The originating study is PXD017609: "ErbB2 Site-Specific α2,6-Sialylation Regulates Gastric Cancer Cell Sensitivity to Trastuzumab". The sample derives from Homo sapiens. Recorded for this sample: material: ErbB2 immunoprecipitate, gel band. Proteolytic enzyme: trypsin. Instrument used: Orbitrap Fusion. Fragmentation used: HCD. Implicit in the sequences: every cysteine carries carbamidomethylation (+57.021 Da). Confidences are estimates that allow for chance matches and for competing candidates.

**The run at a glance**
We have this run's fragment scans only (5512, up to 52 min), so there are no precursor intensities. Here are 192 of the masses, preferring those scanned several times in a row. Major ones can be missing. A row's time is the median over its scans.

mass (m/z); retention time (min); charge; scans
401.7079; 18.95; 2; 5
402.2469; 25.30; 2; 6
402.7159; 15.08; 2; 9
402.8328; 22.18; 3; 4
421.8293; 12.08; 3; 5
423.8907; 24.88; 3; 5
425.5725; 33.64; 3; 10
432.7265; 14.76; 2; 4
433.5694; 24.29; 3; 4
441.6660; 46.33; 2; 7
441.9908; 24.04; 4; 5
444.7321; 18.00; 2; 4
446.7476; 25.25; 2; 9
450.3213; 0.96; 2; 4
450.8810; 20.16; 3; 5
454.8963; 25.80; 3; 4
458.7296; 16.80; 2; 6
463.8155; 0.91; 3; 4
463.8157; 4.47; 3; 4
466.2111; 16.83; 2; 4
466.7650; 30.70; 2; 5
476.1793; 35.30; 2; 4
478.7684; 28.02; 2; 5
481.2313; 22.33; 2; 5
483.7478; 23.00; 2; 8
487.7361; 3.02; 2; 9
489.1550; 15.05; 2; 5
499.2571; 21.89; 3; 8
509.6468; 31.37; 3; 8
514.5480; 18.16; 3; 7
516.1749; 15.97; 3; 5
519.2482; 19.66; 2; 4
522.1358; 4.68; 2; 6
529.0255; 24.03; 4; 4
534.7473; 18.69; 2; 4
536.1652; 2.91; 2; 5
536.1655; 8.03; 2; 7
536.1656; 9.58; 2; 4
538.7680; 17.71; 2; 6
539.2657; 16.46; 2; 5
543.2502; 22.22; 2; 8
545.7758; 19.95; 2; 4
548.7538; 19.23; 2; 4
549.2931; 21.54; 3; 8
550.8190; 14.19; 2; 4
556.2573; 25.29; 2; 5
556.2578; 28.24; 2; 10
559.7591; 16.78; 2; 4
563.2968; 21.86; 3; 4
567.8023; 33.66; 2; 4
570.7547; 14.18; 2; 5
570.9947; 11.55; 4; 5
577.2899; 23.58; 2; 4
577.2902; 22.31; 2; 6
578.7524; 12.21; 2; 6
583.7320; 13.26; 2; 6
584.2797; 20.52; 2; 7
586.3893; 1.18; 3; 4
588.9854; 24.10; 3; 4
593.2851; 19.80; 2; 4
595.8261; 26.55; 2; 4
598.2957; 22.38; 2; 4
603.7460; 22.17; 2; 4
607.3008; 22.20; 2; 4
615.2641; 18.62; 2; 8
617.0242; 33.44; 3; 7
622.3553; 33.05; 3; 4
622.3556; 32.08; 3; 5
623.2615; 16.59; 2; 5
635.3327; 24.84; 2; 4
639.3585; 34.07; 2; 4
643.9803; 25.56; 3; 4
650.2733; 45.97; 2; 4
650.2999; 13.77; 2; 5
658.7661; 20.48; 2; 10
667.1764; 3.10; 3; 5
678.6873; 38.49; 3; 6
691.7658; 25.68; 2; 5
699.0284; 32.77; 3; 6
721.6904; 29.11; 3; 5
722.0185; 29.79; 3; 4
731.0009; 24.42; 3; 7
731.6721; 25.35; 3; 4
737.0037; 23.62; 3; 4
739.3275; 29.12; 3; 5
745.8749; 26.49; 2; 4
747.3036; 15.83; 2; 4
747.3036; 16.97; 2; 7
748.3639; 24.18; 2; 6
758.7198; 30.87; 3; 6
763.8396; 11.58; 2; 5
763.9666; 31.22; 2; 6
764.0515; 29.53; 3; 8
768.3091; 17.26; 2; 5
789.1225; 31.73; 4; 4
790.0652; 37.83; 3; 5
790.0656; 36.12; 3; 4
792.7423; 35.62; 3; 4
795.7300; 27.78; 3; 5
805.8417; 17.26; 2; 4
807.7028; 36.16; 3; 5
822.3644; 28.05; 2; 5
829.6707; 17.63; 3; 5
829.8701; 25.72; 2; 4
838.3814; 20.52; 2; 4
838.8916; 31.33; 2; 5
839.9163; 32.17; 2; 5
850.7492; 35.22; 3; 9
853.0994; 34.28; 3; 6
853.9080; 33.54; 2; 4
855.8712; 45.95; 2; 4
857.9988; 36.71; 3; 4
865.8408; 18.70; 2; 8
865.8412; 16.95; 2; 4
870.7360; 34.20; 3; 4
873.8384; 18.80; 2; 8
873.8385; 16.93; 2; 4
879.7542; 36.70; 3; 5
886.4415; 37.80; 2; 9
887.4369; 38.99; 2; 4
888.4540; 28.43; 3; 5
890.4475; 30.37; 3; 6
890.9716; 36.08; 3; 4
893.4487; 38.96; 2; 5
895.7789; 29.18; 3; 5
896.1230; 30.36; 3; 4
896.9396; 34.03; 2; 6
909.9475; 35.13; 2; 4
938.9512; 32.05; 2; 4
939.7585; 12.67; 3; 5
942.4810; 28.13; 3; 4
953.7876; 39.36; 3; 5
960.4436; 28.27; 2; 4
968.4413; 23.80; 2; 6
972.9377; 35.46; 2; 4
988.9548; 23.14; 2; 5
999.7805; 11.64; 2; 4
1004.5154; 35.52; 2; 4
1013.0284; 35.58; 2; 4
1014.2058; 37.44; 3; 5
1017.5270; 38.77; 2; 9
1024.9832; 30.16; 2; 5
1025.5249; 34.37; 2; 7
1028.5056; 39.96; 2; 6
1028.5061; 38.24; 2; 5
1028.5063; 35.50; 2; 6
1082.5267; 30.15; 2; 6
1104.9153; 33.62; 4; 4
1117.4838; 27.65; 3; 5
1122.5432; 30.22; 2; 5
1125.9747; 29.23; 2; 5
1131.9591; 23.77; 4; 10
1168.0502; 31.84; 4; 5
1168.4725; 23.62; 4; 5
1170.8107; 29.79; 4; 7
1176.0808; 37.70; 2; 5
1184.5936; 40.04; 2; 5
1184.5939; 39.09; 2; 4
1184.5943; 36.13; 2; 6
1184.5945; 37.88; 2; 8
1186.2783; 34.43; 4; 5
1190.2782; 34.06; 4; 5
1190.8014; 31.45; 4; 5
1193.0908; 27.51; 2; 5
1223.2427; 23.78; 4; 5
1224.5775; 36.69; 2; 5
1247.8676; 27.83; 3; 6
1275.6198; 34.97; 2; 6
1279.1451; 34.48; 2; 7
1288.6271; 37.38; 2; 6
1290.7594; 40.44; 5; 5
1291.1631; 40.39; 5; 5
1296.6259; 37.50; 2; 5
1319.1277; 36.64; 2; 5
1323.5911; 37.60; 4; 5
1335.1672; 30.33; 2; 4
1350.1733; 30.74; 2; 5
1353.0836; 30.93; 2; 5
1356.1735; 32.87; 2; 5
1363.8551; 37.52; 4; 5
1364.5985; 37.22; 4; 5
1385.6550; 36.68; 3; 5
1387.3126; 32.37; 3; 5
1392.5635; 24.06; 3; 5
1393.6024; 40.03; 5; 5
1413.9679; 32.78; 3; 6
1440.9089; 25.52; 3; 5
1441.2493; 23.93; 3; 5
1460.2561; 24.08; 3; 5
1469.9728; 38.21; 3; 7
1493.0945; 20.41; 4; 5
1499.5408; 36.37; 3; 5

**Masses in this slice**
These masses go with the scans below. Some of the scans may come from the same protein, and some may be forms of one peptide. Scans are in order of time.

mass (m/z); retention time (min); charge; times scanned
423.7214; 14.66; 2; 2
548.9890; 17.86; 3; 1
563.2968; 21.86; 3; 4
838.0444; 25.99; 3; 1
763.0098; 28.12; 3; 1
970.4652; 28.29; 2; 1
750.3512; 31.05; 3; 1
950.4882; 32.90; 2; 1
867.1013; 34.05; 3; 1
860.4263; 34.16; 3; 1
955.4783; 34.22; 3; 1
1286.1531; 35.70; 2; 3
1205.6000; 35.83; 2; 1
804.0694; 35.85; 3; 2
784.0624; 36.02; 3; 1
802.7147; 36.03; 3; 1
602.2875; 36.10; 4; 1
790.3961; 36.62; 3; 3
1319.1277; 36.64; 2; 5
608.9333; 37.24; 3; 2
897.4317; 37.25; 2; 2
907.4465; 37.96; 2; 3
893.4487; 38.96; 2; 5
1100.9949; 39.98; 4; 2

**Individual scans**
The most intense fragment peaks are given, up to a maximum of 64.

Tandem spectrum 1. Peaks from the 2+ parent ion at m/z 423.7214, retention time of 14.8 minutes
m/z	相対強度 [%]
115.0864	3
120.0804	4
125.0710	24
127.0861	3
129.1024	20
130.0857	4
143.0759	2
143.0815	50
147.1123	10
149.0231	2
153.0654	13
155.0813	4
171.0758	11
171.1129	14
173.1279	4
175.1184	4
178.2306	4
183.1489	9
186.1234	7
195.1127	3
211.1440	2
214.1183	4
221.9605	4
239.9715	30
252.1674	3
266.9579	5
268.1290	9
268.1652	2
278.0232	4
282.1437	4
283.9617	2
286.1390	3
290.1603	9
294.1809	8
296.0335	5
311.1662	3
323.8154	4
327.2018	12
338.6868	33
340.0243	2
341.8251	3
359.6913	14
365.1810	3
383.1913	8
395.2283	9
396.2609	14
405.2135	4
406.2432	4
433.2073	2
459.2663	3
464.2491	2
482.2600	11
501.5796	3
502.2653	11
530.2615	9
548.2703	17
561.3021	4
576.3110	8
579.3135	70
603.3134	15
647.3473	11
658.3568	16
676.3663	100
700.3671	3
Potential peptides:
1. (+42.01)-GAPPSTFK: 0.85
Ion assignments:
- immonium F, 120.08
- y1-H2O, 129.10
- y1-NH3, 130.09
- a2, 143.08
- y1, 147.11
- b2-H2O, 153.07
- b2, 171.08
- int(PP), 195.11
- b3, 268.13
- int(PPS), 282.14
- int(PST), 286.14
- y5(2+), 290.16
- y2, 294.18
- y6(2+), 338.69
- b4, 365.18
- int(PPST), 383.19
- y3, 395.23
- int(PSTF), 433.21
- y4-H2O, 464.25
- y4, 482.26
- int(PPSTF), 530.26
- y5-H2O, 561.30
- y5, 579.31
- y6-H2O, 658.36
- y6, 676.37

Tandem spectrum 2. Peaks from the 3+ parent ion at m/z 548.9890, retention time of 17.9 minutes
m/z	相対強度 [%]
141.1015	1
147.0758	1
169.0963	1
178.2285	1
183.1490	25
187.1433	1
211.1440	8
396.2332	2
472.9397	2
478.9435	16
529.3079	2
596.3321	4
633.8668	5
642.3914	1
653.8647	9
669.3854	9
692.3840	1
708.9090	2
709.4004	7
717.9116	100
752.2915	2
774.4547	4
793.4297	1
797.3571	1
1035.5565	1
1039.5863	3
Potential peptides:
1. PLPAARPAGATLERPK: 0.90
Ion assignments:
- int(PA-CO), 141.10
- int(PA), 169.10
- a2, 183.15
- b2, 211.14
- int(PAAR), 396.23
- y14(3+), 478.94
- y4, 529.31
- y12(2+), 633.87
- y5, 642.39
- y13(2+), 669.39
- y14-H2O(2+), 708.91
- y14-NH3(2+), 709.40
- y14(2+), 717.91
- b8, 774.45
- y10, 1039.59

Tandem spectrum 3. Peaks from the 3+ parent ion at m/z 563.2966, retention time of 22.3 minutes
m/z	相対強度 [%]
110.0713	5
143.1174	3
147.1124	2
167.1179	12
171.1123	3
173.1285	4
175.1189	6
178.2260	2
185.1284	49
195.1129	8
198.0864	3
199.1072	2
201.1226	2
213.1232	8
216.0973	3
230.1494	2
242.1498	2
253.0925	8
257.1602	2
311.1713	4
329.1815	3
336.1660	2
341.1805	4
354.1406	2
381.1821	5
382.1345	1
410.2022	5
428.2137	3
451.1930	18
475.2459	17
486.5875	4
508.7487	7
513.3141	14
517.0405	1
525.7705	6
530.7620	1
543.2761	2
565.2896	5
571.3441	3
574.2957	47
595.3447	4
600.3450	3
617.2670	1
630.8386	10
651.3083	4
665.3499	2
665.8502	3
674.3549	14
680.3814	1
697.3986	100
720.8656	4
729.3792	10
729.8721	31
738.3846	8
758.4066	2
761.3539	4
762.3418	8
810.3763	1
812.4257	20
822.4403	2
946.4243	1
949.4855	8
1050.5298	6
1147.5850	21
Potential peptides:
1. (+42.01)-GLQSLPTHDPSPLQR: 0.80
Ion assignments:
- immonium H, 110.07
- int(PT-CO), 171.11
- int(SL-CO), 173.13
- y1, 175.12
- a2, 185.13
- b2-H2O, 195.11
- int(QS-H2O), 198.09
- int(PT), 199.11
- int(SL), 201.12
- b2, 213.12
- int(QS), 216.10
- int(LQ), 242.15
- int(HD), 253.09
- y4(2+), 257.16
- int(LQS-H2O), 311.17
- int(LQS), 329.18
- int(PTH), 336.17
- b3, 341.18
- int(THD), 354.14
- b4-H2O, 410.20
- b4, 428.21
- int(PTHD), 451.19
- y8(2+), 475.25
- y4, 513.31
- y9(2+), 525.77
- y10-H2O(2+), 565.29
- y10(2+), 574.30
- y5, 600.35
- y11(2+), 630.84
- y12-H2O(2+), 665.35
- y12-H2O(2+) isotope, 665.85
- y12(2+), 674.35
- y6, 697.40
- y13-H2O(2+), 729.38
- y13-NH3(2+), 729.87
- y13(2+), 738.38
- y7, 812.43
- y8, 949.49
- y9, 1050.53
- y10, 1147.59

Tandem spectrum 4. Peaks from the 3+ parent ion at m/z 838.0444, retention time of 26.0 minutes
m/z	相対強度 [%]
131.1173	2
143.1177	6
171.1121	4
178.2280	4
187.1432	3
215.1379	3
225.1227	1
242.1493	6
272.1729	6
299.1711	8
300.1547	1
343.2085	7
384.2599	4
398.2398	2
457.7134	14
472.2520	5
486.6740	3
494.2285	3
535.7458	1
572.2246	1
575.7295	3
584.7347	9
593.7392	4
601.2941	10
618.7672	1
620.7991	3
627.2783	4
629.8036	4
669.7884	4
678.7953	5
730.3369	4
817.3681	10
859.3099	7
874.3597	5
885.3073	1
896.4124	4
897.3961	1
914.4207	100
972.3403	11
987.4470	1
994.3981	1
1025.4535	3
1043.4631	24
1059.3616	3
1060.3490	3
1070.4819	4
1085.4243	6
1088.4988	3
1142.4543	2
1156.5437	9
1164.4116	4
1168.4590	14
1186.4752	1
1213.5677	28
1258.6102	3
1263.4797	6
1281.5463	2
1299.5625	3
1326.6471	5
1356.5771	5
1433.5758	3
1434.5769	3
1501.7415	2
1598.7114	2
Potential peptides:
1. SS(+79.97)STRSGGGDLTLGLEPSEEEAPR: 0.25
2. SSSTRS(+79.97)GGGDLTLGLEPSEEEAPR: 0.25
3. SSS(+79.97)TRSGGGDLTLGLEPSEEEAPR: 0.25
4. SSST(+79.97)RSGGGDLTLGLEPSEEEAPR: 0.10
Ion assignments (best match):
- int(LG-CO), 143.12
- int(LG), 171.11
- int(LT-CO), 187.14
- int(LT), 215.14
- y2, 272.17
- int(GLE), 300.15
- y3, 343.21
- y8(2+), 457.71
- y4, 472.25
- b10(2+), 486.67
- b11-H3PO4(2+), 494.23
- b12-H2O(2+), 584.73
- b12(2+), 593.74
- y5, 601.29
- b14-H3PO4(2+), 629.80
- b14-H2O(2+), 669.79
- b14(2+), 678.80
- y6, 730.34
- y7, 817.37
- b10-H3PO4, 874.36
- y8-H2O, 896.41
- y8-NH3, 897.40
- y8, 914.42
- b10, 972.34
- b11-H3PO4, 987.45
- y9-H2O, 1025.45
- y9, 1043.46
- b11, 1085.42
- b12-H3PO4, 1088.50
- y10, 1156.54
- b12-H2O, 1168.46
- b12, 1186.48
- y11, 1213.57
- b14-H3PO4, 1258.61
- b13-H2O, 1281.55
- b13, 1299.56
- y12, 1326.65
- b14, 1356.58
- b16, 1598.71

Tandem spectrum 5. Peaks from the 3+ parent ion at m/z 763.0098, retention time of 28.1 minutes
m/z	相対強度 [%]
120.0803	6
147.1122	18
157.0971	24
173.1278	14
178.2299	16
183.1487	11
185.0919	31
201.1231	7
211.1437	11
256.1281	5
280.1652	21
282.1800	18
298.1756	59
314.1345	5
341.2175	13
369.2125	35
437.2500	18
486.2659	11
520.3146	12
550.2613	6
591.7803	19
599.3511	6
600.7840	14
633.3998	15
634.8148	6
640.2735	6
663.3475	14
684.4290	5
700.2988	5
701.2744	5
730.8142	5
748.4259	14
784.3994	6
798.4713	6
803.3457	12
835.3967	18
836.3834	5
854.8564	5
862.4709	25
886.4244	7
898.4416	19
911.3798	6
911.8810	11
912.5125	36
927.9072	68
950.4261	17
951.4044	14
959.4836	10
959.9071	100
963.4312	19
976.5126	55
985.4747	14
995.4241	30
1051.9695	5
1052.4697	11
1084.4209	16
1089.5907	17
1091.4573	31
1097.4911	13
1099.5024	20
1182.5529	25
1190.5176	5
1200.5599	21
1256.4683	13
Potential peptides:
1. SPLAPSEGAGSDVFDGDLGM(+15.99)GAAK, carrying a sodium ion in place of a proton (+21.982 Da) at an undetermined site: 0.90
Ion assignments:
- immonium F, 120.08
- y1, 147.11
- a2, 157.10
- int(PL-CO), 183.15
- b2, 185.09
- y2-NH3, 201.12
- int(PL), 211.14
- int(APS), 256.13
- b3-H2O, 280.17
- int(PLA), 282.18
- b3, 298.18
- int(PSE), 314.13
- a4, 341.22
- b4, 369.21
- y6-CH4SO, 486.27
- y6, 550.26
- y7-CH4SO, 599.35
- y7, 663.35
- y17(2+), 803.35
- y9, 835.40
- y10-CH4SO, 886.42
- y19(2+), 911.38
- y19(2+) isotope, 911.88
- y20-CH4SO(2+), 927.91
- y10, 950.43
- y20(2+), 959.91
- y21-CH4SO(2+), 963.43
- y21(2+), 995.42
- y22(2+), 1051.97
- y22(2+) isotope, 1052.47
- b12, 1091.46
- y11, 1097.49
- b13, 1190.52

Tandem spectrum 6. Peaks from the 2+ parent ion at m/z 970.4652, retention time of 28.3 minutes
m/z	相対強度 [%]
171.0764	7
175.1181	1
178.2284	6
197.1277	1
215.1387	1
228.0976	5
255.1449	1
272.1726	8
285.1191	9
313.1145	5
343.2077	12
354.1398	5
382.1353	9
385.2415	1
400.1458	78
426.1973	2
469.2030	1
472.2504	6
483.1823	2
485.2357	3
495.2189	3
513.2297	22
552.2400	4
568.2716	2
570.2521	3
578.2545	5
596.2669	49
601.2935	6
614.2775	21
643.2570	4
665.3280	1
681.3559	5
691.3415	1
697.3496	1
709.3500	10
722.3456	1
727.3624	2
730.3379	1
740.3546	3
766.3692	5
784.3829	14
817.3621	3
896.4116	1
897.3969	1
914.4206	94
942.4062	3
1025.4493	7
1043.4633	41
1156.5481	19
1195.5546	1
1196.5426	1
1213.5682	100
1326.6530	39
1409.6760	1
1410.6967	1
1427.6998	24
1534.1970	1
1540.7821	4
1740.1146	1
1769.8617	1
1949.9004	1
Potential peptides:
1. (+26.02)-SGGGDLTLGLEPSEEEAPR: 0.90
Ion assignments:
- b2, 171.08
- y1, 175.12
- int(LT-H2O), 197.13
- int(LT), 215.14
- b3, 228.10
- y2-NH3, 255.14
- y2, 272.17
- b4, 285.12
- y3, 343.21
- b5-H2O, 382.14
- int(LTLG), 385.24
- b5, 400.15
- y4, 472.25
- a6, 485.24
- b6-H2O, 495.22
- b6, 513.23
- b7-H2O, 596.27
- y5, 601.29
- b7, 614.28
- int(PSEEEA), 643.26
- b8-H2O, 709.35
- b8, 727.36
- y6, 730.34
- b9-H2O, 766.37
- b9, 784.38
- y7, 817.36
- y8-H2O, 896.41
- y8-NH3, 897.40
- y8, 914.42
- y9-H2O, 1025.45
- y9, 1043.46
- y10, 1156.55
- y11-H2O, 1195.55
- y11-NH3, 1196.54
- y11, 1213.57
- y12, 1326.65
- y13, 1427.70
- y14, 1540.78
- y17, 1769.86

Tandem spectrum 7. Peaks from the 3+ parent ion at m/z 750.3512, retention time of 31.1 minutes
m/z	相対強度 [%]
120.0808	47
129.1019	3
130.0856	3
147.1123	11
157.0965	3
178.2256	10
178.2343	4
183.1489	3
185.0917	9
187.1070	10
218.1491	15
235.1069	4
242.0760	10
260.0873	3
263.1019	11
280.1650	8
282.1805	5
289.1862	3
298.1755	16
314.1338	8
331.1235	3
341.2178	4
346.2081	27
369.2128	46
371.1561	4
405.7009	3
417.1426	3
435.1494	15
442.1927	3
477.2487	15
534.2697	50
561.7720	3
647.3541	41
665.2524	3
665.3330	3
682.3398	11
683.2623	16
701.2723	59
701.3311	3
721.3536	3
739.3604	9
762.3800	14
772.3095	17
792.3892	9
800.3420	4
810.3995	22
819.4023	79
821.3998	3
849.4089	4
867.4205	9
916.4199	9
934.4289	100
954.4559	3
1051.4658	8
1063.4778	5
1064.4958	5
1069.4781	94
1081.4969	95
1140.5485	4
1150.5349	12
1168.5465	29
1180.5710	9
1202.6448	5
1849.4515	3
Compared with scan 5, the neutral mass is about 37.98 Da lighter. Recurring here: scan 5's b2, b3, b4 and y1.
Potential peptides:
1. SPLAPSEGAGSDVFDGDLGMGAAK: 0.99
Ion assignments:
- immonium F, 120.08
- y1-H2O, 129.10
- y1-NH3, 130.09
- y1, 147.11
- a2, 157.10
- b2, 185.09
- y2, 218.15
- int(FD-CO), 235.11
- int(GSD-H2O), 242.08
- int(GSD), 260.09
- int(FD), 263.10
- b3-H2O, 280.17
- int(PLA), 282.18
- y3, 289.19
- b3, 298.18
- int(PSE), 314.13
- int(AGSD), 331.12
- a4, 341.22
- y4, 346.21
- b4, 369.21
- int(PSEG), 371.16
- int(FDGD), 435.15
- int(PSEGA), 442.19
- y5, 477.25
- y6, 534.27
- y7, 647.35
- b7, 682.34
- b8-H2O, 721.35
- b8, 739.36
- y8, 762.38
- b9-H2O, 792.39
- b9, 810.40
- y9, 819.40
- b10-H2O, 849.41
- b10, 867.42
- y10-H2O, 916.42
- y10, 934.43
- b11, 954.46
- b12-H2O, 1051.47
- y11-H2O, 1063.48
- b12, 1069.48
- y11, 1081.50
- a13, 1140.55
- b13-H2O, 1150.53
- b13, 1168.55
- y12, 1180.57

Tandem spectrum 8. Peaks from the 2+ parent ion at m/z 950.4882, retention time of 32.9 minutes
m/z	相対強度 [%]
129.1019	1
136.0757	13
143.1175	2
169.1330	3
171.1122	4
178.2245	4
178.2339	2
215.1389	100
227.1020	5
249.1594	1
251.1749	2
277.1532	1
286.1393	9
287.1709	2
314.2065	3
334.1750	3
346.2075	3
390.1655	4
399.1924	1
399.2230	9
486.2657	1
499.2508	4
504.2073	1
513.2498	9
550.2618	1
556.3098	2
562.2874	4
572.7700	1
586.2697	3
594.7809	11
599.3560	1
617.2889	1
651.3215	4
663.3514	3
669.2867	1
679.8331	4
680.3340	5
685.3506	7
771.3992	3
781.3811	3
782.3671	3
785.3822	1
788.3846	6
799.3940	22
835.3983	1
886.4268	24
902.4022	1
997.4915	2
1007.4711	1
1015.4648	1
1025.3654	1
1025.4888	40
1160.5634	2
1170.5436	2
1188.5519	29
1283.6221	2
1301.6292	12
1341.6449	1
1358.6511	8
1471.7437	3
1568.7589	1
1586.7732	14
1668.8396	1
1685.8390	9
Potential peptides:
1. KGTPTAENPEYLGLDVPV: 0.99
Ion assignments:
- immonium Y, 136.08
- int(LG-CO), 143.12
- int(LG), 171.11
- y2, 215.14
- int(PE), 227.10
- int(YL-CO), 249.16
- int(YL), 277.15
- int(GLD), 286.14
- b3, 287.17
- y3, 314.21
- int(YLG), 334.18
- int(PEY), 390.17
- int(LGLD), 399.22
- int(NPEY), 504.21
- b10(2+), 513.25
- b6, 556.31
- b11-NH3(2+), 586.27
- b11(2+), 594.78
- b12(2+), 651.32
- b13(2+), 679.83
- b13(2+) isotope, 680.33
- b7, 685.35
- a8, 771.40
- b8-H2O, 781.38
- b8-NH3, 782.37
- b15-NH3(2+), 785.38
- b8, 799.39
- a10, 997.49
- b10-H2O, 1007.47
- b10, 1025.49
- a11, 1160.56
- b11-H2O, 1170.54
- b11, 1188.55
- b12-H2O, 1283.62
- b12, 1301.63
- b13, 1358.65
- b14, 1471.74
- b15-H2O, 1568.76
- b15, 1586.77
- b16, 1685.84

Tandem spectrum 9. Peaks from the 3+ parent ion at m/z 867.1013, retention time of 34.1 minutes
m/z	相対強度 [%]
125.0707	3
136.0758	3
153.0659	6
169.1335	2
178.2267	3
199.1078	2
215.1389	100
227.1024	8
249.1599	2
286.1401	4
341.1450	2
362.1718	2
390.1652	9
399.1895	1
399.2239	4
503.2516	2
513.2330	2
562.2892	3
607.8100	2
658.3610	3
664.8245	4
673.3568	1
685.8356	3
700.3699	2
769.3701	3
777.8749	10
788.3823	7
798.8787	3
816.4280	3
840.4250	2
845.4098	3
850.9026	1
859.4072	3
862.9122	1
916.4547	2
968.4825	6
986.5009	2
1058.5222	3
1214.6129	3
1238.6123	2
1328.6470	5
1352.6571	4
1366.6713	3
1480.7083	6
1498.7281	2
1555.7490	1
Potential peptides:
1. (+42.01)-GAPPSTFKGTPTAENPEYLGLDVPV: 0.25
Ion assignments:
- immonium Y, 136.08
- b2-H2O, 153.07
- int(TP), 199.11
- y2, 215.14
- int(PE), 227.10
- int(PST), 286.14
- int(ENP), 341.15
- int(PEY), 390.17
- int(PTAE), 399.19
- int(LGLD), 399.22
- int(PEYL), 503.25
- int(PTAEN), 513.23
- int(PEYLGL), 673.36
- b17(2+), 862.91
- b10-H2O, 968.48
- b10, 986.50
- b13-NH3, 1238.61
- b14-H2O, 1366.67
- b15-H2O, 1480.71
- b15, 1498.73

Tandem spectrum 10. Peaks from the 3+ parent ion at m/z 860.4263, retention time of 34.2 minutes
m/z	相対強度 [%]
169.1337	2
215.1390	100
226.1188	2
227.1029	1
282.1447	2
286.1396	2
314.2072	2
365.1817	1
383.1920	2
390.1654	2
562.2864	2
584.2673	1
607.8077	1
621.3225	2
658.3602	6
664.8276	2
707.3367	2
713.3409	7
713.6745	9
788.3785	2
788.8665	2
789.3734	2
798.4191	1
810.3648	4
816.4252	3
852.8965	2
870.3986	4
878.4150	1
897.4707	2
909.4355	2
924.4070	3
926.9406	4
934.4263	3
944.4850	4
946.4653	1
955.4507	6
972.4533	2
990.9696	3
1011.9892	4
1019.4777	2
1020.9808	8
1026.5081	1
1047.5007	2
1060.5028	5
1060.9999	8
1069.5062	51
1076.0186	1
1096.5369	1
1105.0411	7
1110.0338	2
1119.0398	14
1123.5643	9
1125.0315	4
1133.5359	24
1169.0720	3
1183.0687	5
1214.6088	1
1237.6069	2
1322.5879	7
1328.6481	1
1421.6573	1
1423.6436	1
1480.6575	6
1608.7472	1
Relative to scan 8, the neutral mass is about 679.30 Da heavier. Recurring here: scan 8's y2 and y3. Shifted by that mass, divided by the ion's charge: scan 8's b10(2+) to 852.90 (b17(2+) here), b11(2+) to 934.43 (b18(2+) here), b12(2+) to 990.97 (b19(2+) here), b13(2+) to 1019.48 (b20(2+) here).
Potential peptides:
1. GAPPSTFKGTPTAENPEYLGLDVPV and a sodium ion in place of a proton (+21.982 Da), position not fixed by the fragments: 0.90
Ion assignments:
- y2, 215.14
- b3, 226.12
- int(PPS), 282.14
- int(PST), 286.14
- y3, 314.21
- int(PPST), 383.19
- int(PPSTFK), 658.36
- b17(2+), 852.90
- b18(2+), 934.43
- b10, 944.49
- b19(2+), 990.97
- b20(2+), 1019.48
- y9, 1026.51
- b21(2+), 1076.02
- y10, 1123.56
- b22-NH3(2+), 1125.03
- b22(2+), 1133.54
- y22-NH3(2+), 1169.07
- b23(2+), 1183.07
- y11, 1237.61

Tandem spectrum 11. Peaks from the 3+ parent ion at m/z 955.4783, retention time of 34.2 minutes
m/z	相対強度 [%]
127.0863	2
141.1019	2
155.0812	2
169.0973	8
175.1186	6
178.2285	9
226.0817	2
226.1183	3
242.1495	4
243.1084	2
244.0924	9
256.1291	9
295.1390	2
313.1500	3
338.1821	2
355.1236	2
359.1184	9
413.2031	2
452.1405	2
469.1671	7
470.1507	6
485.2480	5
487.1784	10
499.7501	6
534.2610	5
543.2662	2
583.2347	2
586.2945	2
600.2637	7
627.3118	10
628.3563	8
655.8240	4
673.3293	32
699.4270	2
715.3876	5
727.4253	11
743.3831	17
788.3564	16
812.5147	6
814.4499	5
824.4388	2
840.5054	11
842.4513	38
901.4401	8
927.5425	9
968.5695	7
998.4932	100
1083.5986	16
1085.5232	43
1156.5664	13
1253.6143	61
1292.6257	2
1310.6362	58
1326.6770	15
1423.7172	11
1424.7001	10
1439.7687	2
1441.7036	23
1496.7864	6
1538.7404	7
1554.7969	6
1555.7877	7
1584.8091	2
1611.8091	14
Potential peptides:
1. DPQRFVVIQNEDLGPASPLDSTFYR: 0.98
Ion assignments:
- int(GP-CO), 127.09
- int(PA-CO), 141.10
- int(GP), 155.08
- int(PA), 169.10
- y1, 175.12
- int(NE-H2O), 226.08
- int(PQ), 226.12
- int(IQ), 242.15
- int(QN), 243.11
- int(NE), 244.09
- int(PAS), 256.13
- a3, 313.15
- y2, 338.18
- int(NED), 359.12
- int(SPLD), 413.20
- y3, 485.25
- int(QNED), 487.18
- y8(2+), 499.75
- y9-H2O(2+), 534.26
- y9(2+), 543.27
- y4, 586.29
- y11(2+), 627.31
- int(PQRFV), 628.36
- y12(2+), 655.82
- y5, 673.33
- a6, 715.39
- int(PQRFVV), 727.43
- b6, 743.38
- y6, 788.36
- b7-H2O, 824.44
- b7, 842.45
- y7, 901.44
- y8, 998.49
- b9, 1083.60
- y9, 1085.52
- y10, 1156.57
- y11, 1253.61
- y12-H2O, 1292.63
- y12, 1310.64
- b11, 1326.68
- y13, 1423.72
- b12, 1441.70
- y14, 1538.74
- b13, 1554.80
- b13 isotope, 1555.79
- b14, 1611.81

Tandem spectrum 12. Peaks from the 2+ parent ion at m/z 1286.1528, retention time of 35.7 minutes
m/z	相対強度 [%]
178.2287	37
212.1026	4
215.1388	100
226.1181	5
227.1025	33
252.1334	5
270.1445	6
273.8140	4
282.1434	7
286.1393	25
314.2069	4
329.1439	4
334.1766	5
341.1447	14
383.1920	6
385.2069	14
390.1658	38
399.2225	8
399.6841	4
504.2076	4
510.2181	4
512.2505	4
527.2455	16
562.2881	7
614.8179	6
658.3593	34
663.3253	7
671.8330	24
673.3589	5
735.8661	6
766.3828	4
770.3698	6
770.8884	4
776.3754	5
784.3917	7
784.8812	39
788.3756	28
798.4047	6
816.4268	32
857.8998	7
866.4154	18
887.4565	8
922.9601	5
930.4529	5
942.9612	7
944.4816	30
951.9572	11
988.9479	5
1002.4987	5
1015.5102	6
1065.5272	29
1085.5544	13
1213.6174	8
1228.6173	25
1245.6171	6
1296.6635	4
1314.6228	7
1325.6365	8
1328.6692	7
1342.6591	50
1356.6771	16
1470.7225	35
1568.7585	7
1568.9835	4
Potential peptides:
1. GAPPSTFKGTPTAE(+14.02)NPEYLGLDVPV: 0.30
Ion assignments:
- y2, 215.14
- b3, 226.12
- int(PTA-H2O), 252.13
- int(PTA), 270.14
- int(PPS), 282.14
- int(PST), 286.14
- y3, 314.21
- int(AE(+14.02)N), 329.14
- int(YLG), 334.18
- int(NPE), 341.14
- int(PPST), 383.19
- int(GLDV), 385.21
- int(PEY), 390.17
- int(LGLD), 399.22
- int(NPEY), 504.21
- int(PTAE(+14.02)N), 527.25
- int(PPSTFK), 658.36
- int(PEYLGL), 673.36
- b15(2+), 735.87
- b16(2+), 784.39
- b18(2+), 930.45
- b10, 944.48
- b13, 1213.62
- b14, 1356.68
- b15, 1470.72

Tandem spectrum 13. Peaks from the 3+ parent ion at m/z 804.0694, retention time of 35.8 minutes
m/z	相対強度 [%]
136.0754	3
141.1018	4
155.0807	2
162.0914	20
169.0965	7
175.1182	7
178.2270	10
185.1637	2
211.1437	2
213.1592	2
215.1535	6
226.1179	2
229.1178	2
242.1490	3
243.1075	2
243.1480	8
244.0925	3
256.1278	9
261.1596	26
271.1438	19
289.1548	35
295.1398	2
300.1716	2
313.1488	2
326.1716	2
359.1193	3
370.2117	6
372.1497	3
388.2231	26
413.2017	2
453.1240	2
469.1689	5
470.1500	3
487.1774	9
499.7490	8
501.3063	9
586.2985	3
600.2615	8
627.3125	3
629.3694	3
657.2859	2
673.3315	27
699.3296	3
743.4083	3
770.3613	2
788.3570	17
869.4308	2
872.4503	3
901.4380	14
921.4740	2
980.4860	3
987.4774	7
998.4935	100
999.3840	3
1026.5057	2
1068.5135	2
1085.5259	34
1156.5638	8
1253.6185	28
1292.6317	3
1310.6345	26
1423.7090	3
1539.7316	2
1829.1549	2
Against scan 11, this peptide measures about 454.23 Da lighter. The peaks in common include scan 11's y8, y8(2+), y9, y10, y11, y11(2+), y12 and y13. Moved by the same mass: scan 11's b6 to 289.15 (b2 here), b7 to 388.22 (b3 here), b9 to 629.37 (b5 here), b11 to 872.45 (b7 here), b12 to 987.48 (b8 here).
Potential peptides:
1. (+42.01)-FVVIQNEDLGPASPLDSTFYR: 0.80
Ion assignments:
- immonium Y, 136.08
- int(PA-CO), 141.10
- int(GP), 155.08
- a1, 162.09
- int(PA), 169.10
- y1, 175.12
- int(VI-CO), 185.16
- int(PL), 211.14
- int(VI), 213.16
- int(GPA), 226.12
- int(DL), 229.12
- int(IQ), 242.15
- int(QN), 243.11
- int(NE), 244.09
- int(PAS), 256.13
- a2, 261.16
- b2-H2O, 271.14
- b2, 289.15
- int(GPAS), 313.15
- int(PLD), 326.17
- int(NED), 359.12
- b3-H2O, 370.21
- int(QNE), 372.15
- b3, 388.22
- int(SPLD), 413.20
- int(QNED), 487.18
- y8(2+), 499.75
- b4, 501.31
- y4, 586.30
- y11(2+), 627.31
- b5, 629.37
- y5, 673.33
- b6, 743.41
- y6, 788.36
- b7, 872.45
- y7, 901.44
- y8-H2O, 980.49
- b8, 987.48
- y8, 998.49
- y9, 1085.53
- y10, 1156.56
- y11, 1253.62
- y12-H2O, 1292.63
- y12, 1310.63
- y13, 1423.71

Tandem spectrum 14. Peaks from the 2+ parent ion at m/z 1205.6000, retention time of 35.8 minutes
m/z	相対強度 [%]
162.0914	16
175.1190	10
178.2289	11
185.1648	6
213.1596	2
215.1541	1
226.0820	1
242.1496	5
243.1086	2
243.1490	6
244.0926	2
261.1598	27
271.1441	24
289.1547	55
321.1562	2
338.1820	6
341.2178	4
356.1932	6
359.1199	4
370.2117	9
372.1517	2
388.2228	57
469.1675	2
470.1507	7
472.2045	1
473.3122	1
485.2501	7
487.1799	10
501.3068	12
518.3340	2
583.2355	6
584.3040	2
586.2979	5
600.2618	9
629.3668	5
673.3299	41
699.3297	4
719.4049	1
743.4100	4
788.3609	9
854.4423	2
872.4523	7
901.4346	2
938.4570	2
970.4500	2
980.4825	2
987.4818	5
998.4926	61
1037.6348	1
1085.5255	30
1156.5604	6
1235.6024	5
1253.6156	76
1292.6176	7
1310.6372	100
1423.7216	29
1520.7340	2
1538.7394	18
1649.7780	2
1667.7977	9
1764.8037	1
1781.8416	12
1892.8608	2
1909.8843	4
Compared with scan 11, the neutral mass is about 454.23 Da lighter. The peaks in common include that scan's y7, y8, y9, y10, y11, y12, y13 and y14. Shifted by that mass: scan 11's b6 to 289.15 (b2 here), b7 to 388.22 (b3 here), b9 to 629.37 (b5 here), b11 to 872.45 (b7 here), b12 to 987.48 (b8 here).
Potential peptides:
1. (+42.01)-FVVIQNEDLGPASPLDSTFYR: 0.85
Ion assignments:
- a1, 162.09
- y1, 175.12
- int(VI-CO), 185.16
- int(VI), 213.16
- int(NE-H2O), 226.08
- int(IQ), 242.15
- int(QN), 243.11
- int(NE), 244.09
- a2, 261.16
- b2-H2O, 271.14
- b2, 289.15
- y2-NH3, 321.16
- y2, 338.18
- int(VIQ), 341.22
- int(IQN), 356.19
- int(NED), 359.12
- b3-H2O, 370.21
- int(QNE), 372.15
- b3, 388.22
- int(NEDL), 472.20
- a4, 473.31
- y3, 485.25
- int(QNED), 487.18
- b4, 501.31
- y4, 586.30
- b5, 629.37
- y5, 673.33
- b6, 743.41
- y6, 788.36
- b7-H2O, 854.44
- b7, 872.45
- y7, 901.43
- b8-NH3, 970.45
- y8-H2O, 980.48
- b8, 987.48
- y8, 998.49
- y9, 1085.53
- y10, 1156.56
- y11-H2O, 1235.60
- y11, 1253.62
- y12-H2O, 1292.62
- y12, 1310.64
- y13, 1423.72
- y14-H2O, 1520.73
- y14, 1538.74
- y15-H2O, 1649.78
- y15, 1667.80
- y16-NH3, 1764.80
- y16, 1781.84
- y17-NH3, 1892.86
- y17, 1909.88

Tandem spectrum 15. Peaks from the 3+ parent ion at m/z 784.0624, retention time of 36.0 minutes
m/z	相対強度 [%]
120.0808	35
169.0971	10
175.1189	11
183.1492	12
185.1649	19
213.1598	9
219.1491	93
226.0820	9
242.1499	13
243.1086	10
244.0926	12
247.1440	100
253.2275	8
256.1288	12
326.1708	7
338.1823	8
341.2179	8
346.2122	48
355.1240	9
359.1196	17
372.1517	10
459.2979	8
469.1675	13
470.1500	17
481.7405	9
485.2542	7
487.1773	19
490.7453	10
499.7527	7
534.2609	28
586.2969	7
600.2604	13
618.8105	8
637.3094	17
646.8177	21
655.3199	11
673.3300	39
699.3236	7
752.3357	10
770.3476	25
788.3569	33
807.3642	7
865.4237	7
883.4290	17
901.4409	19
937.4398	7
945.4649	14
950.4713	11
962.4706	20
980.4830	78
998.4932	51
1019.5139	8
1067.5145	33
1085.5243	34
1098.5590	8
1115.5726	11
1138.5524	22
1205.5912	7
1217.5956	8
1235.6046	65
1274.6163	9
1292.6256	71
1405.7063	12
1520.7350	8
Potential peptides: unknown

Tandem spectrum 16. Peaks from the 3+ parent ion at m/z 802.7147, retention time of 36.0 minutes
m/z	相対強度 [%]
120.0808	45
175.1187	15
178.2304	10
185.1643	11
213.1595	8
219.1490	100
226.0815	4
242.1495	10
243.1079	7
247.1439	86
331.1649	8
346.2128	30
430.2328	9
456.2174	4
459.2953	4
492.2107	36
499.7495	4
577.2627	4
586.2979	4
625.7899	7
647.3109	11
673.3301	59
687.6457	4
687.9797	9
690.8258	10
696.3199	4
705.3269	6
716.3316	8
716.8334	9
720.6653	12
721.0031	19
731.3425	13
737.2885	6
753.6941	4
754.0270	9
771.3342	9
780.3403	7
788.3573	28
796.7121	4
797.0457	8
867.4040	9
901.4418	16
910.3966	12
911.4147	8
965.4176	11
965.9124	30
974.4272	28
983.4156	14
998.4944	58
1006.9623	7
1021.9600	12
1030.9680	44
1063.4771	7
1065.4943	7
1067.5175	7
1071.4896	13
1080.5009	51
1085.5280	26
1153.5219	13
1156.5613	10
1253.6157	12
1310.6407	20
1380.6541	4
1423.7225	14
Compared with scan 14, this peptide measures about 4.06 Da lighter. Shared peaks include scan 14's y6, y7, y8, y9, y10, y11, y12 and y13. Moved by the same mass: that scan's b8 to 983.42.
Potential peptides:
1. FVVIQNEDLGPASPLDSTFYR with a calcium ion in place of two protons (+37.947 Da); the site is not settled: 0.90
Ion assignments:
- immonium F, 120.08
- y1, 175.12
- int(VI-CO), 185.16
- int(VI), 213.16
- a2, 219.15
- int(IQ), 242.15
- int(QN), 243.11
- b2, 247.14
- b3, 346.21
- b4, 459.30
- y8(2+), 499.75
- y4, 586.30
- y12-NH3(2+), 647.31
- y5, 673.33
- y18(3+), 687.65
- y18(3+) isotope, 687.98
- y19(3+), 720.67
- y19(3+) isotope, 721.00
- y20(3+), 753.69
- y20(3+) isotope, 754.03
- y6-NH3, 771.33
- y6, 788.36
- p-H2O(3+), 796.71
- p-NH3(3+), 797.05
- y7, 901.44
- y16(2+), 910.40
- y17-NH3(2+), 965.91
- y17(2+), 974.43
- b8, 983.42
- y8, 998.49
- y18-H2O(2+), 1021.96
- y18(2+), 1030.97
- y9-H2O, 1067.52
- y19-H2O(2+), 1071.49
- y19(2+), 1080.50
- y9, 1085.53
- b10, 1153.52
- y10, 1156.56
- y11, 1253.62
- y12, 1310.64
- y13, 1423.72

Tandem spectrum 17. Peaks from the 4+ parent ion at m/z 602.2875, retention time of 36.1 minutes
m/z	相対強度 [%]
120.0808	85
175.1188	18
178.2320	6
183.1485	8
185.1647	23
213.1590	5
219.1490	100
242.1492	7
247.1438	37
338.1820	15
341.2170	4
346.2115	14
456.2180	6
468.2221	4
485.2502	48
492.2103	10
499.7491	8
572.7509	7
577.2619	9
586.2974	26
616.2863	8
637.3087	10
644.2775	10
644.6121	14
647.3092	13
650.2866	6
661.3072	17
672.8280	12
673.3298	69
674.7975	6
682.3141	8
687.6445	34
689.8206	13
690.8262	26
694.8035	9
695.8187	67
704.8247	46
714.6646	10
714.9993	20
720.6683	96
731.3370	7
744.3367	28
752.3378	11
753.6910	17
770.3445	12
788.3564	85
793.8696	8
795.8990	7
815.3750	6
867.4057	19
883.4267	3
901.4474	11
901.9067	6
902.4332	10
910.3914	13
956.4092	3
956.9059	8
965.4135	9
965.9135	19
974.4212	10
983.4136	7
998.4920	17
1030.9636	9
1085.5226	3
The same neutral mass as scan 16, in a different charge state and at about the same time. Shared peaks include scan 16's y6, y7, y8, y8(2+), y9, y16(2+), y17(2+) and y18(2+).
Potential peptides:
1. FVVIQNEDLGPASPLDSTFYR with a calcium ion in place of two protons (+37.947 Da); the site is not settled: 0.90
Ion assignments:
- immonium F, 120.08
- y1, 175.12
- int(VI-CO), 185.16
- int(VI), 213.16
- a2, 219.15
- int(IQ), 242.15
- b2, 247.14
- y2, 338.18
- int(VIQ), 341.22
- b3, 346.21
- y3-NH3, 468.22
- y3, 485.25
- y8(2+), 499.75
- y4, 586.30
- y12-NH3(2+), 647.31
- y5, 673.33
- y6-H2O, 770.34
- y6, 788.36
- y7-H2O, 883.43
- y7, 901.45
- y16(2+), 910.39
- y17-NH3(2+), 965.91
- y17(2+), 974.42
- b8, 983.41
- y8, 998.49
- y18(2+), 1030.96
- y9, 1085.52

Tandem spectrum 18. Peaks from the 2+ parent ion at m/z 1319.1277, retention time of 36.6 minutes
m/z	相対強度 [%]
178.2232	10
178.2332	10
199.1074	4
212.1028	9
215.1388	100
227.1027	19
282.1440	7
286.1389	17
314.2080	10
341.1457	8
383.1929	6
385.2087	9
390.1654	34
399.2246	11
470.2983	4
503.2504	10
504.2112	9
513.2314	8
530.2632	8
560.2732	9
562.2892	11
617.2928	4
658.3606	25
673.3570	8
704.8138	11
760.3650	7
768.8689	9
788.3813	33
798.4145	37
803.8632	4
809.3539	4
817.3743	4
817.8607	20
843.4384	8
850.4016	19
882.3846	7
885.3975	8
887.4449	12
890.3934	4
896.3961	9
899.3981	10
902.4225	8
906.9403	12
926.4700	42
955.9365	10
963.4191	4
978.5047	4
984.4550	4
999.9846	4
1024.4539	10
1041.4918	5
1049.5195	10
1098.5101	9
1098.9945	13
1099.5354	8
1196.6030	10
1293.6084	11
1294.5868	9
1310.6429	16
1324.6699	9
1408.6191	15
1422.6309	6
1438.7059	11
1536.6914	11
Against scan 10, the neutral mass is about 57.98 Da heavier. Recurring here: scan 10's y2 and y3. Shifted by that mass, divided by the ion's charge: that scan's b18(2+) to 963.42.
Potential peptides:
1. GAPPSTFKGT(+79.97)PTAENPEYLGLDVPV: 0.90
Ion assignments:
- y2, 215.14
- int(PPS), 282.14
- int(PST), 286.14
- y3, 314.21
- int(ENP), 341.15
- int(PPST), 383.19
- int(GLDV), 385.21
- int(PEY), 390.17
- int(LGLD), 399.22
- int(PEYL), 503.25
- int(NPEY), 504.21
- int(PTAEN), 513.23
- int(PPSTF), 530.26
- int(PEYLG), 560.27
- int(PPSTFK), 658.36
- int(PEYLGL), 673.36
- b16(2+), 817.37
- b9, 843.44
- b10-H3PO4, 926.47
- b18(2+), 963.42
- b10, 1024.45
- b13, 1293.61
- b14-H3PO4, 1324.67
- b14, 1422.63
- b15-H3PO4, 1438.71
- b15, 1536.69

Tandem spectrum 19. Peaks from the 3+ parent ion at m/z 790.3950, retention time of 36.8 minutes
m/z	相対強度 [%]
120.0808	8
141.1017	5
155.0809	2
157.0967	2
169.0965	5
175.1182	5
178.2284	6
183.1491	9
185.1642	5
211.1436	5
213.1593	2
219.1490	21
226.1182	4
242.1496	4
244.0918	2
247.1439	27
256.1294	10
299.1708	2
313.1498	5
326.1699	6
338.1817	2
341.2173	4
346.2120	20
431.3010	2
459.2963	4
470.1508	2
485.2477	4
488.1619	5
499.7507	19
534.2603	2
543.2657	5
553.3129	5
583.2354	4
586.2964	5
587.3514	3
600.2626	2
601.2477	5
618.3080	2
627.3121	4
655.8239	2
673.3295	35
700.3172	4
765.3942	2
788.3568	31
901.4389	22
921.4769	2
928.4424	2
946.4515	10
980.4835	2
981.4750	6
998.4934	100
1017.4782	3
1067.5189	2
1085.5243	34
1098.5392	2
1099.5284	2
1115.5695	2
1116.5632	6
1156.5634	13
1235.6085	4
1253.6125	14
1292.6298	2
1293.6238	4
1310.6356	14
Relative to scan 17, the neutral mass is about 36.96 Da lighter. Recurring here: scan 17's y3, y4, y5, y6, y7, y8, y8(2+) and y9. Shifted by that mass: that scan's b8 to 946.45.
Potential peptides:
1. FVVIQN(+0.98)EDLGPASPLDSTFYR: 0.90
Ion assignments:
- immonium F, 120.08
- int(PA-CO), 141.10
- int(GP), 155.08
- int(PA), 169.10
- y1, 175.12
- int(PL-CO), 183.15
- int(VI-CO), 185.16
- int(PL), 211.14
- int(VI), 213.16
- a2, 219.15
- int(GPA), 226.12
- int(IQ), 242.15
- int(QN(+0.98)), 244.09
- b2, 247.14
- int(PAS), 256.13
- int(GPAS), 313.15
- int(PLD), 326.17
- y2, 338.18
- int(VIQ), 341.22
- b3, 346.21
- a4, 431.30
- b4, 459.30
- y3, 485.25
- int(QN(+0.98)ED), 488.16
- y8(2+), 499.75
- y9-H2O(2+), 534.26
- y9(2+), 543.27
- y4, 586.30
- b5, 587.35
- y11-H2O(2+), 618.31
- y11(2+), 627.31
- y12(2+), 655.82
- y5, 673.33
- y6, 788.36
- y7, 901.44
- b8-H2O, 928.44
- b8, 946.45
- y8-H2O, 980.48
- y8-NH3, 981.48
- y8, 998.49
- y9-H2O, 1067.52
- y9, 1085.52
- b10-H2O, 1098.54
- b10-NH3, 1099.53
- b10, 1116.56
- y10, 1156.56
- y11-H2O, 1235.61
- y11, 1253.61
- y12-H2O, 1292.63
- y12, 1310.64

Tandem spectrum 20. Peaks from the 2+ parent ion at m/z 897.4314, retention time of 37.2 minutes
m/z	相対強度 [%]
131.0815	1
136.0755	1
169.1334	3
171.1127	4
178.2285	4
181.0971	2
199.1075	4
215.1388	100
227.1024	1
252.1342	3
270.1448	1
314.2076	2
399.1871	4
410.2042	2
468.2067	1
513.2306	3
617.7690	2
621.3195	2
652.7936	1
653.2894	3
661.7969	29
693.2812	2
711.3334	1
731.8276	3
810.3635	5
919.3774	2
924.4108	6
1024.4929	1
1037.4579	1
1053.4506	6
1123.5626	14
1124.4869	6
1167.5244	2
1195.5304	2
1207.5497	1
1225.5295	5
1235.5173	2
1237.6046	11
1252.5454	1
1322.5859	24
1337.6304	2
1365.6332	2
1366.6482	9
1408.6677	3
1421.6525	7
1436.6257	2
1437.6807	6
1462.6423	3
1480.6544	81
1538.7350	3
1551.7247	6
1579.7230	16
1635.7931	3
Compared with scan 8, the neutral mass is about 106.11 Da lighter. Recurring here: that scan's y2 and y3. Shifted by that mass: scan 8's b8 to 693.28 (b7 here), b10 to 919.38 (b9 here), b12 to 1195.53 (b11 here), b13 to 1252.55 (b12 here), b14 to 1365.63 (b13 here).
Potential peptides:
1. GTPTAENPEYLGLDVPV with a sodium ion in place of a proton (+21.982 Da) (unlocalised): 0.90
Ion assignments:
- a2, 131.08
- immonium Y, 136.08
- int(LG), 171.11
- int(TP-H2O), 181.10
- int(TP), 199.11
- y2, 215.14
- int(PE), 227.10
- int(PTA-H2O), 252.13
- int(PTA), 270.14
- y3, 314.21
- b5-H2O, 410.20
- b7, 693.28
- b9, 919.38
- a11, 1167.52
- b11, 1195.53
- b12-NH3, 1235.52
- b12, 1252.55
- a13, 1337.63
- b13, 1365.63
- y12, 1366.65
- y13, 1437.68
- b14-H2O, 1462.64
- b14, 1480.65
- y14, 1538.74
- a15, 1551.72
- b15, 1579.72
- y15, 1635.79

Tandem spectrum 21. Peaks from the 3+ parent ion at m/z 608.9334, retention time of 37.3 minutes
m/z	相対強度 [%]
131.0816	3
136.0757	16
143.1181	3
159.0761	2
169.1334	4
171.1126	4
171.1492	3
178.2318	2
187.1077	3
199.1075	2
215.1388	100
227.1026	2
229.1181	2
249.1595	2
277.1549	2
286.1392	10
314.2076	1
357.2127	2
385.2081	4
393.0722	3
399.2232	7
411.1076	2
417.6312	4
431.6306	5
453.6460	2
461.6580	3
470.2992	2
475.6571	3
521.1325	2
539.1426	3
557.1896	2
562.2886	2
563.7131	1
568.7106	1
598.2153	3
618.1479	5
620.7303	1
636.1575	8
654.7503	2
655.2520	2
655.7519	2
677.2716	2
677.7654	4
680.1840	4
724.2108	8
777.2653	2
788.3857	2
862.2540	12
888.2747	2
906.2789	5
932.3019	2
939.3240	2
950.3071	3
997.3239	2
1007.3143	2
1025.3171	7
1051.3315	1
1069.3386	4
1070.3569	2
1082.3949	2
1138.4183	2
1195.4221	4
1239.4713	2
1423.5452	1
Potential peptides:
1. GTPTAENPEYLGLDVPV with an iron(III) ion in place of three protons (+52.911 Da); the site is not settled: 0.40
Ion assignments:
- a2, 131.08
- immonium Y, 136.08
- int(LG-CO), 143.12
- b2, 159.08
- int(LG), 171.11
- int(TP), 199.11
- y2, 215.14
- int(PE), 227.10
- int(LD), 229.12
- int(YL-CO), 249.16
- int(YL), 277.15
- int(GLD), 286.14
- y3, 314.21
- int(GLDV), 385.21
- int(LGLD), 399.22
- b7, 724.21
- b9-H2O, 932.30
- b9, 950.31

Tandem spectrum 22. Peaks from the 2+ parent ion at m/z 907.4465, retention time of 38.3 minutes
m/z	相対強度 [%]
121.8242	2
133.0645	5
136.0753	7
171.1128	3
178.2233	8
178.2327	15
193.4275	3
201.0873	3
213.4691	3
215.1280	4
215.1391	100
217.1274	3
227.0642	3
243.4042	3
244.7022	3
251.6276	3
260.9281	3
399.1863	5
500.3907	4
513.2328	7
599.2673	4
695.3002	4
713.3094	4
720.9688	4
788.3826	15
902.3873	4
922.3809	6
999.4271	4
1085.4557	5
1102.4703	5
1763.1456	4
Potential peptides:
1. (+42.01)-GTPTAENPEYLGLDVPV: 0.40
Ion assignments:
- immonium Y, 136.08
- int(LG), 171.11
- b2, 201.09
- y2, 215.14
- b4, 399.19
- int(PTAEN), 513.23
- b6, 599.27
- b7-H2O, 695.30
- b7, 713.31
- b9-NH3, 922.38
- b10, 1102.47

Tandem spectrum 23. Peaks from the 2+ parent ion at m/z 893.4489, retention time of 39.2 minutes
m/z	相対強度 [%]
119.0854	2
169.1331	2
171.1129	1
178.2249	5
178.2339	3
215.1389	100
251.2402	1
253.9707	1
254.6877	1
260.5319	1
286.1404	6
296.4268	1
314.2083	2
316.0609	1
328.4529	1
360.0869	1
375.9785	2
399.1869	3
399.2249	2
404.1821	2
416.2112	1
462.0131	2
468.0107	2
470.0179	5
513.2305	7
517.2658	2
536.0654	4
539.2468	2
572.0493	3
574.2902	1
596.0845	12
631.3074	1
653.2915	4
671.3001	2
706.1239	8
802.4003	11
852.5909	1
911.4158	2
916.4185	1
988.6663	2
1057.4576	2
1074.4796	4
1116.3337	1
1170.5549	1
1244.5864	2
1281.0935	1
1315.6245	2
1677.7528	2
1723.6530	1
Potential peptides:
1. GTPTAENPE(+14.02)YLGLDVPV: 0.40
Ion assignments:
- int(LG), 171.11
- y2, 215.14
- int(GLD), 286.14
- y3, 314.21
- int(PTAE), 399.19
- int(LGLD), 399.22
- int(PE(+14.02)Y), 404.18
- int(PTAEN), 513.23
- int(PE(+14.02)YL), 517.27
- b6-H2O, 539.25
- int(PE(+14.02)YLG), 574.29
- b7-H2O, 653.29
- b7, 671.30
- b9, 911.42
- b10-NH3, 1057.46
- b10, 1074.48
- b12, 1244.59

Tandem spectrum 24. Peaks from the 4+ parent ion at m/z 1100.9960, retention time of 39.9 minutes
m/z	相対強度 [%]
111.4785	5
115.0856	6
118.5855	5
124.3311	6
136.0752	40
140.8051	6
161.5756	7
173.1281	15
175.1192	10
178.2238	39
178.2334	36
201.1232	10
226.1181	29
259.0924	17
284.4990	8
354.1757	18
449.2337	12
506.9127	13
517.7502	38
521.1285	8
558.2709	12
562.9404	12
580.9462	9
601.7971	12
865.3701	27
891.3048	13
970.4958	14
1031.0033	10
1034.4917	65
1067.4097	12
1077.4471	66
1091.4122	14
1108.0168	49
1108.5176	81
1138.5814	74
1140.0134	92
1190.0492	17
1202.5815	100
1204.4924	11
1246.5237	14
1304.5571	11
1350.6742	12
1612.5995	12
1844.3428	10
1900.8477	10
Potential peptides:
1. SLLEDDDMGDLVDAEEYLVPQQGFFCPDPAPGAGGM(+15.99)VHHR: 0.20
2. SLLEDDDMGDLVDAEEYLVPQQGFFCPDPAP(+15.99)GAGGMVHHR: 0.20
Ion assignments (best match):
- immonium Y, 136.08
- a2, 173.13
- y1, 175.12
- b2, 201.12
- int(APG), 226.12
- int(PQQ), 354.18
- y3, 449.23
- y10(2+), 517.75
- b5, 558.27
- y12(2+), 601.80
- y10-CH4SO, 970.50
- y10, 1034.49
- b10, 1091.41
- y21-CH4SO(2+), 1108.02
- y21-CH4SO(2+) isotope, 1108.52
- y12-CH4SO, 1138.58
- y21(2+), 1140.01
- y12, 1202.58
- b11, 1204.49

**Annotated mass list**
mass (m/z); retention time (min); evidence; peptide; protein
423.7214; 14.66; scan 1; (+42.01)-GAPPSTFK; ERBB2
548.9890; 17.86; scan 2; PLPAARPAGATLERPK; ERBB2
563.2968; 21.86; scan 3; (+42.01)-GLQSLPTHDPSPLQR (uncertain); ERBB2, if the peptide is right
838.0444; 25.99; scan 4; SS(+79.97)STRSGGGDLTLGLEPSEEEAPR (site uncertain); ERBB2
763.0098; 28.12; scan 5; SPLAPSEGAGSDVFDGDLGM(+15.99)GAAK + a sodium ion in place of a proton (+21.982 Da) (site open); ERBB2
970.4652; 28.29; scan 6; (+26.02)-SGGGDLTLGLEPSEEEAPR; ERBB2
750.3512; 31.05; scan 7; SPLAPSEGAGSDVFDGDLGMGAAK; ERBB2
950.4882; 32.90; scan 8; KGTPTAENPEYLGLDVPV; ERBB2
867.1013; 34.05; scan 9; (+42.01)-GAPPSTFKGTPTAENPEYLGLDVPV (only a guess); ERBB2, if the peptide is right
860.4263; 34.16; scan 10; GAPPSTFKGTPTAENPEYLGLDVPV with a sodium ion in place of a proton (+21.982 Da); the site is not settled; ERBB2
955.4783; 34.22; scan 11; DPQRFVVIQNEDLGPASPLDSTFYR; ERBB2
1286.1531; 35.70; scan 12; GAPPSTFKGTPTAE(+14.02)NPEYLGLDVPV (only a guess); ERBB2, if the peptide is right
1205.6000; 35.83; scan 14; (+42.01)-FVVIQNEDLGPASPLDSTFYR; ERBB2
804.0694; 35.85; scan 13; (+42.01)-FVVIQNEDLGPASPLDSTFYR (uncertain); ERBB2, if the peptide is right
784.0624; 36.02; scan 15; no label; -
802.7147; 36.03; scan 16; FVVIQNEDLGPASPLDSTFYR plus a calcium ion in place of two protons (+37.947 Da), site not determined; ERBB2
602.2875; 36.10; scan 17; FVVIQNEDLGPASPLDSTFYR plus a calcium ion in place of two protons (+37.947 Da), site not determined; ERBB2
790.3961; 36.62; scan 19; FVVIQN(+0.98)EDLGPASPLDSTFYR; ERBB2
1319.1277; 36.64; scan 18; GAPPSTFKGT(+79.97)PTAENPEYLGLDVPV; ERBB2
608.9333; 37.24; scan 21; GTPTAENPEYLGLDVPV plus an iron(III) ion in place of three protons (+52.911 Da), site not determined (only a guess); ERBB2, if the peptide is right
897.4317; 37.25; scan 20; GTPTAENPEYLGLDVPV with a sodium ion in place of a proton (+21.982 Da); the site is not settled; ERBB2
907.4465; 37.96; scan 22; (+42.01)-GTPTAENPEYLGLDVPV (only a guess); ERBB2, if the peptide is right
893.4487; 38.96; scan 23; GTPTAENPE(+14.02)YLGLDVPV (only a guess); ERBB2, if the peptide is right
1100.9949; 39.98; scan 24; SLLEDDDMGDLVDAEEYLVPQQGFFCPDPAPGAGGM(+15.99)VHHR (only a guess); ERBB2, if the peptide is right

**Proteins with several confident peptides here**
- Scans 1, 2, 4, 5, 6, 7, 8, 10, 11, 14, 16, 17, 18, 19 and 20: 10 peptides of Receptor tyrosine-protein kinase erbB-2 (ERBB2, P04626). These scans cover residues 982-1006, 1049-1096, 1156-1171 and 1231-1255 of its 1255 residues. Scans 3, 9, 12, 13, 21, 22, 23 and 24 may belong here too.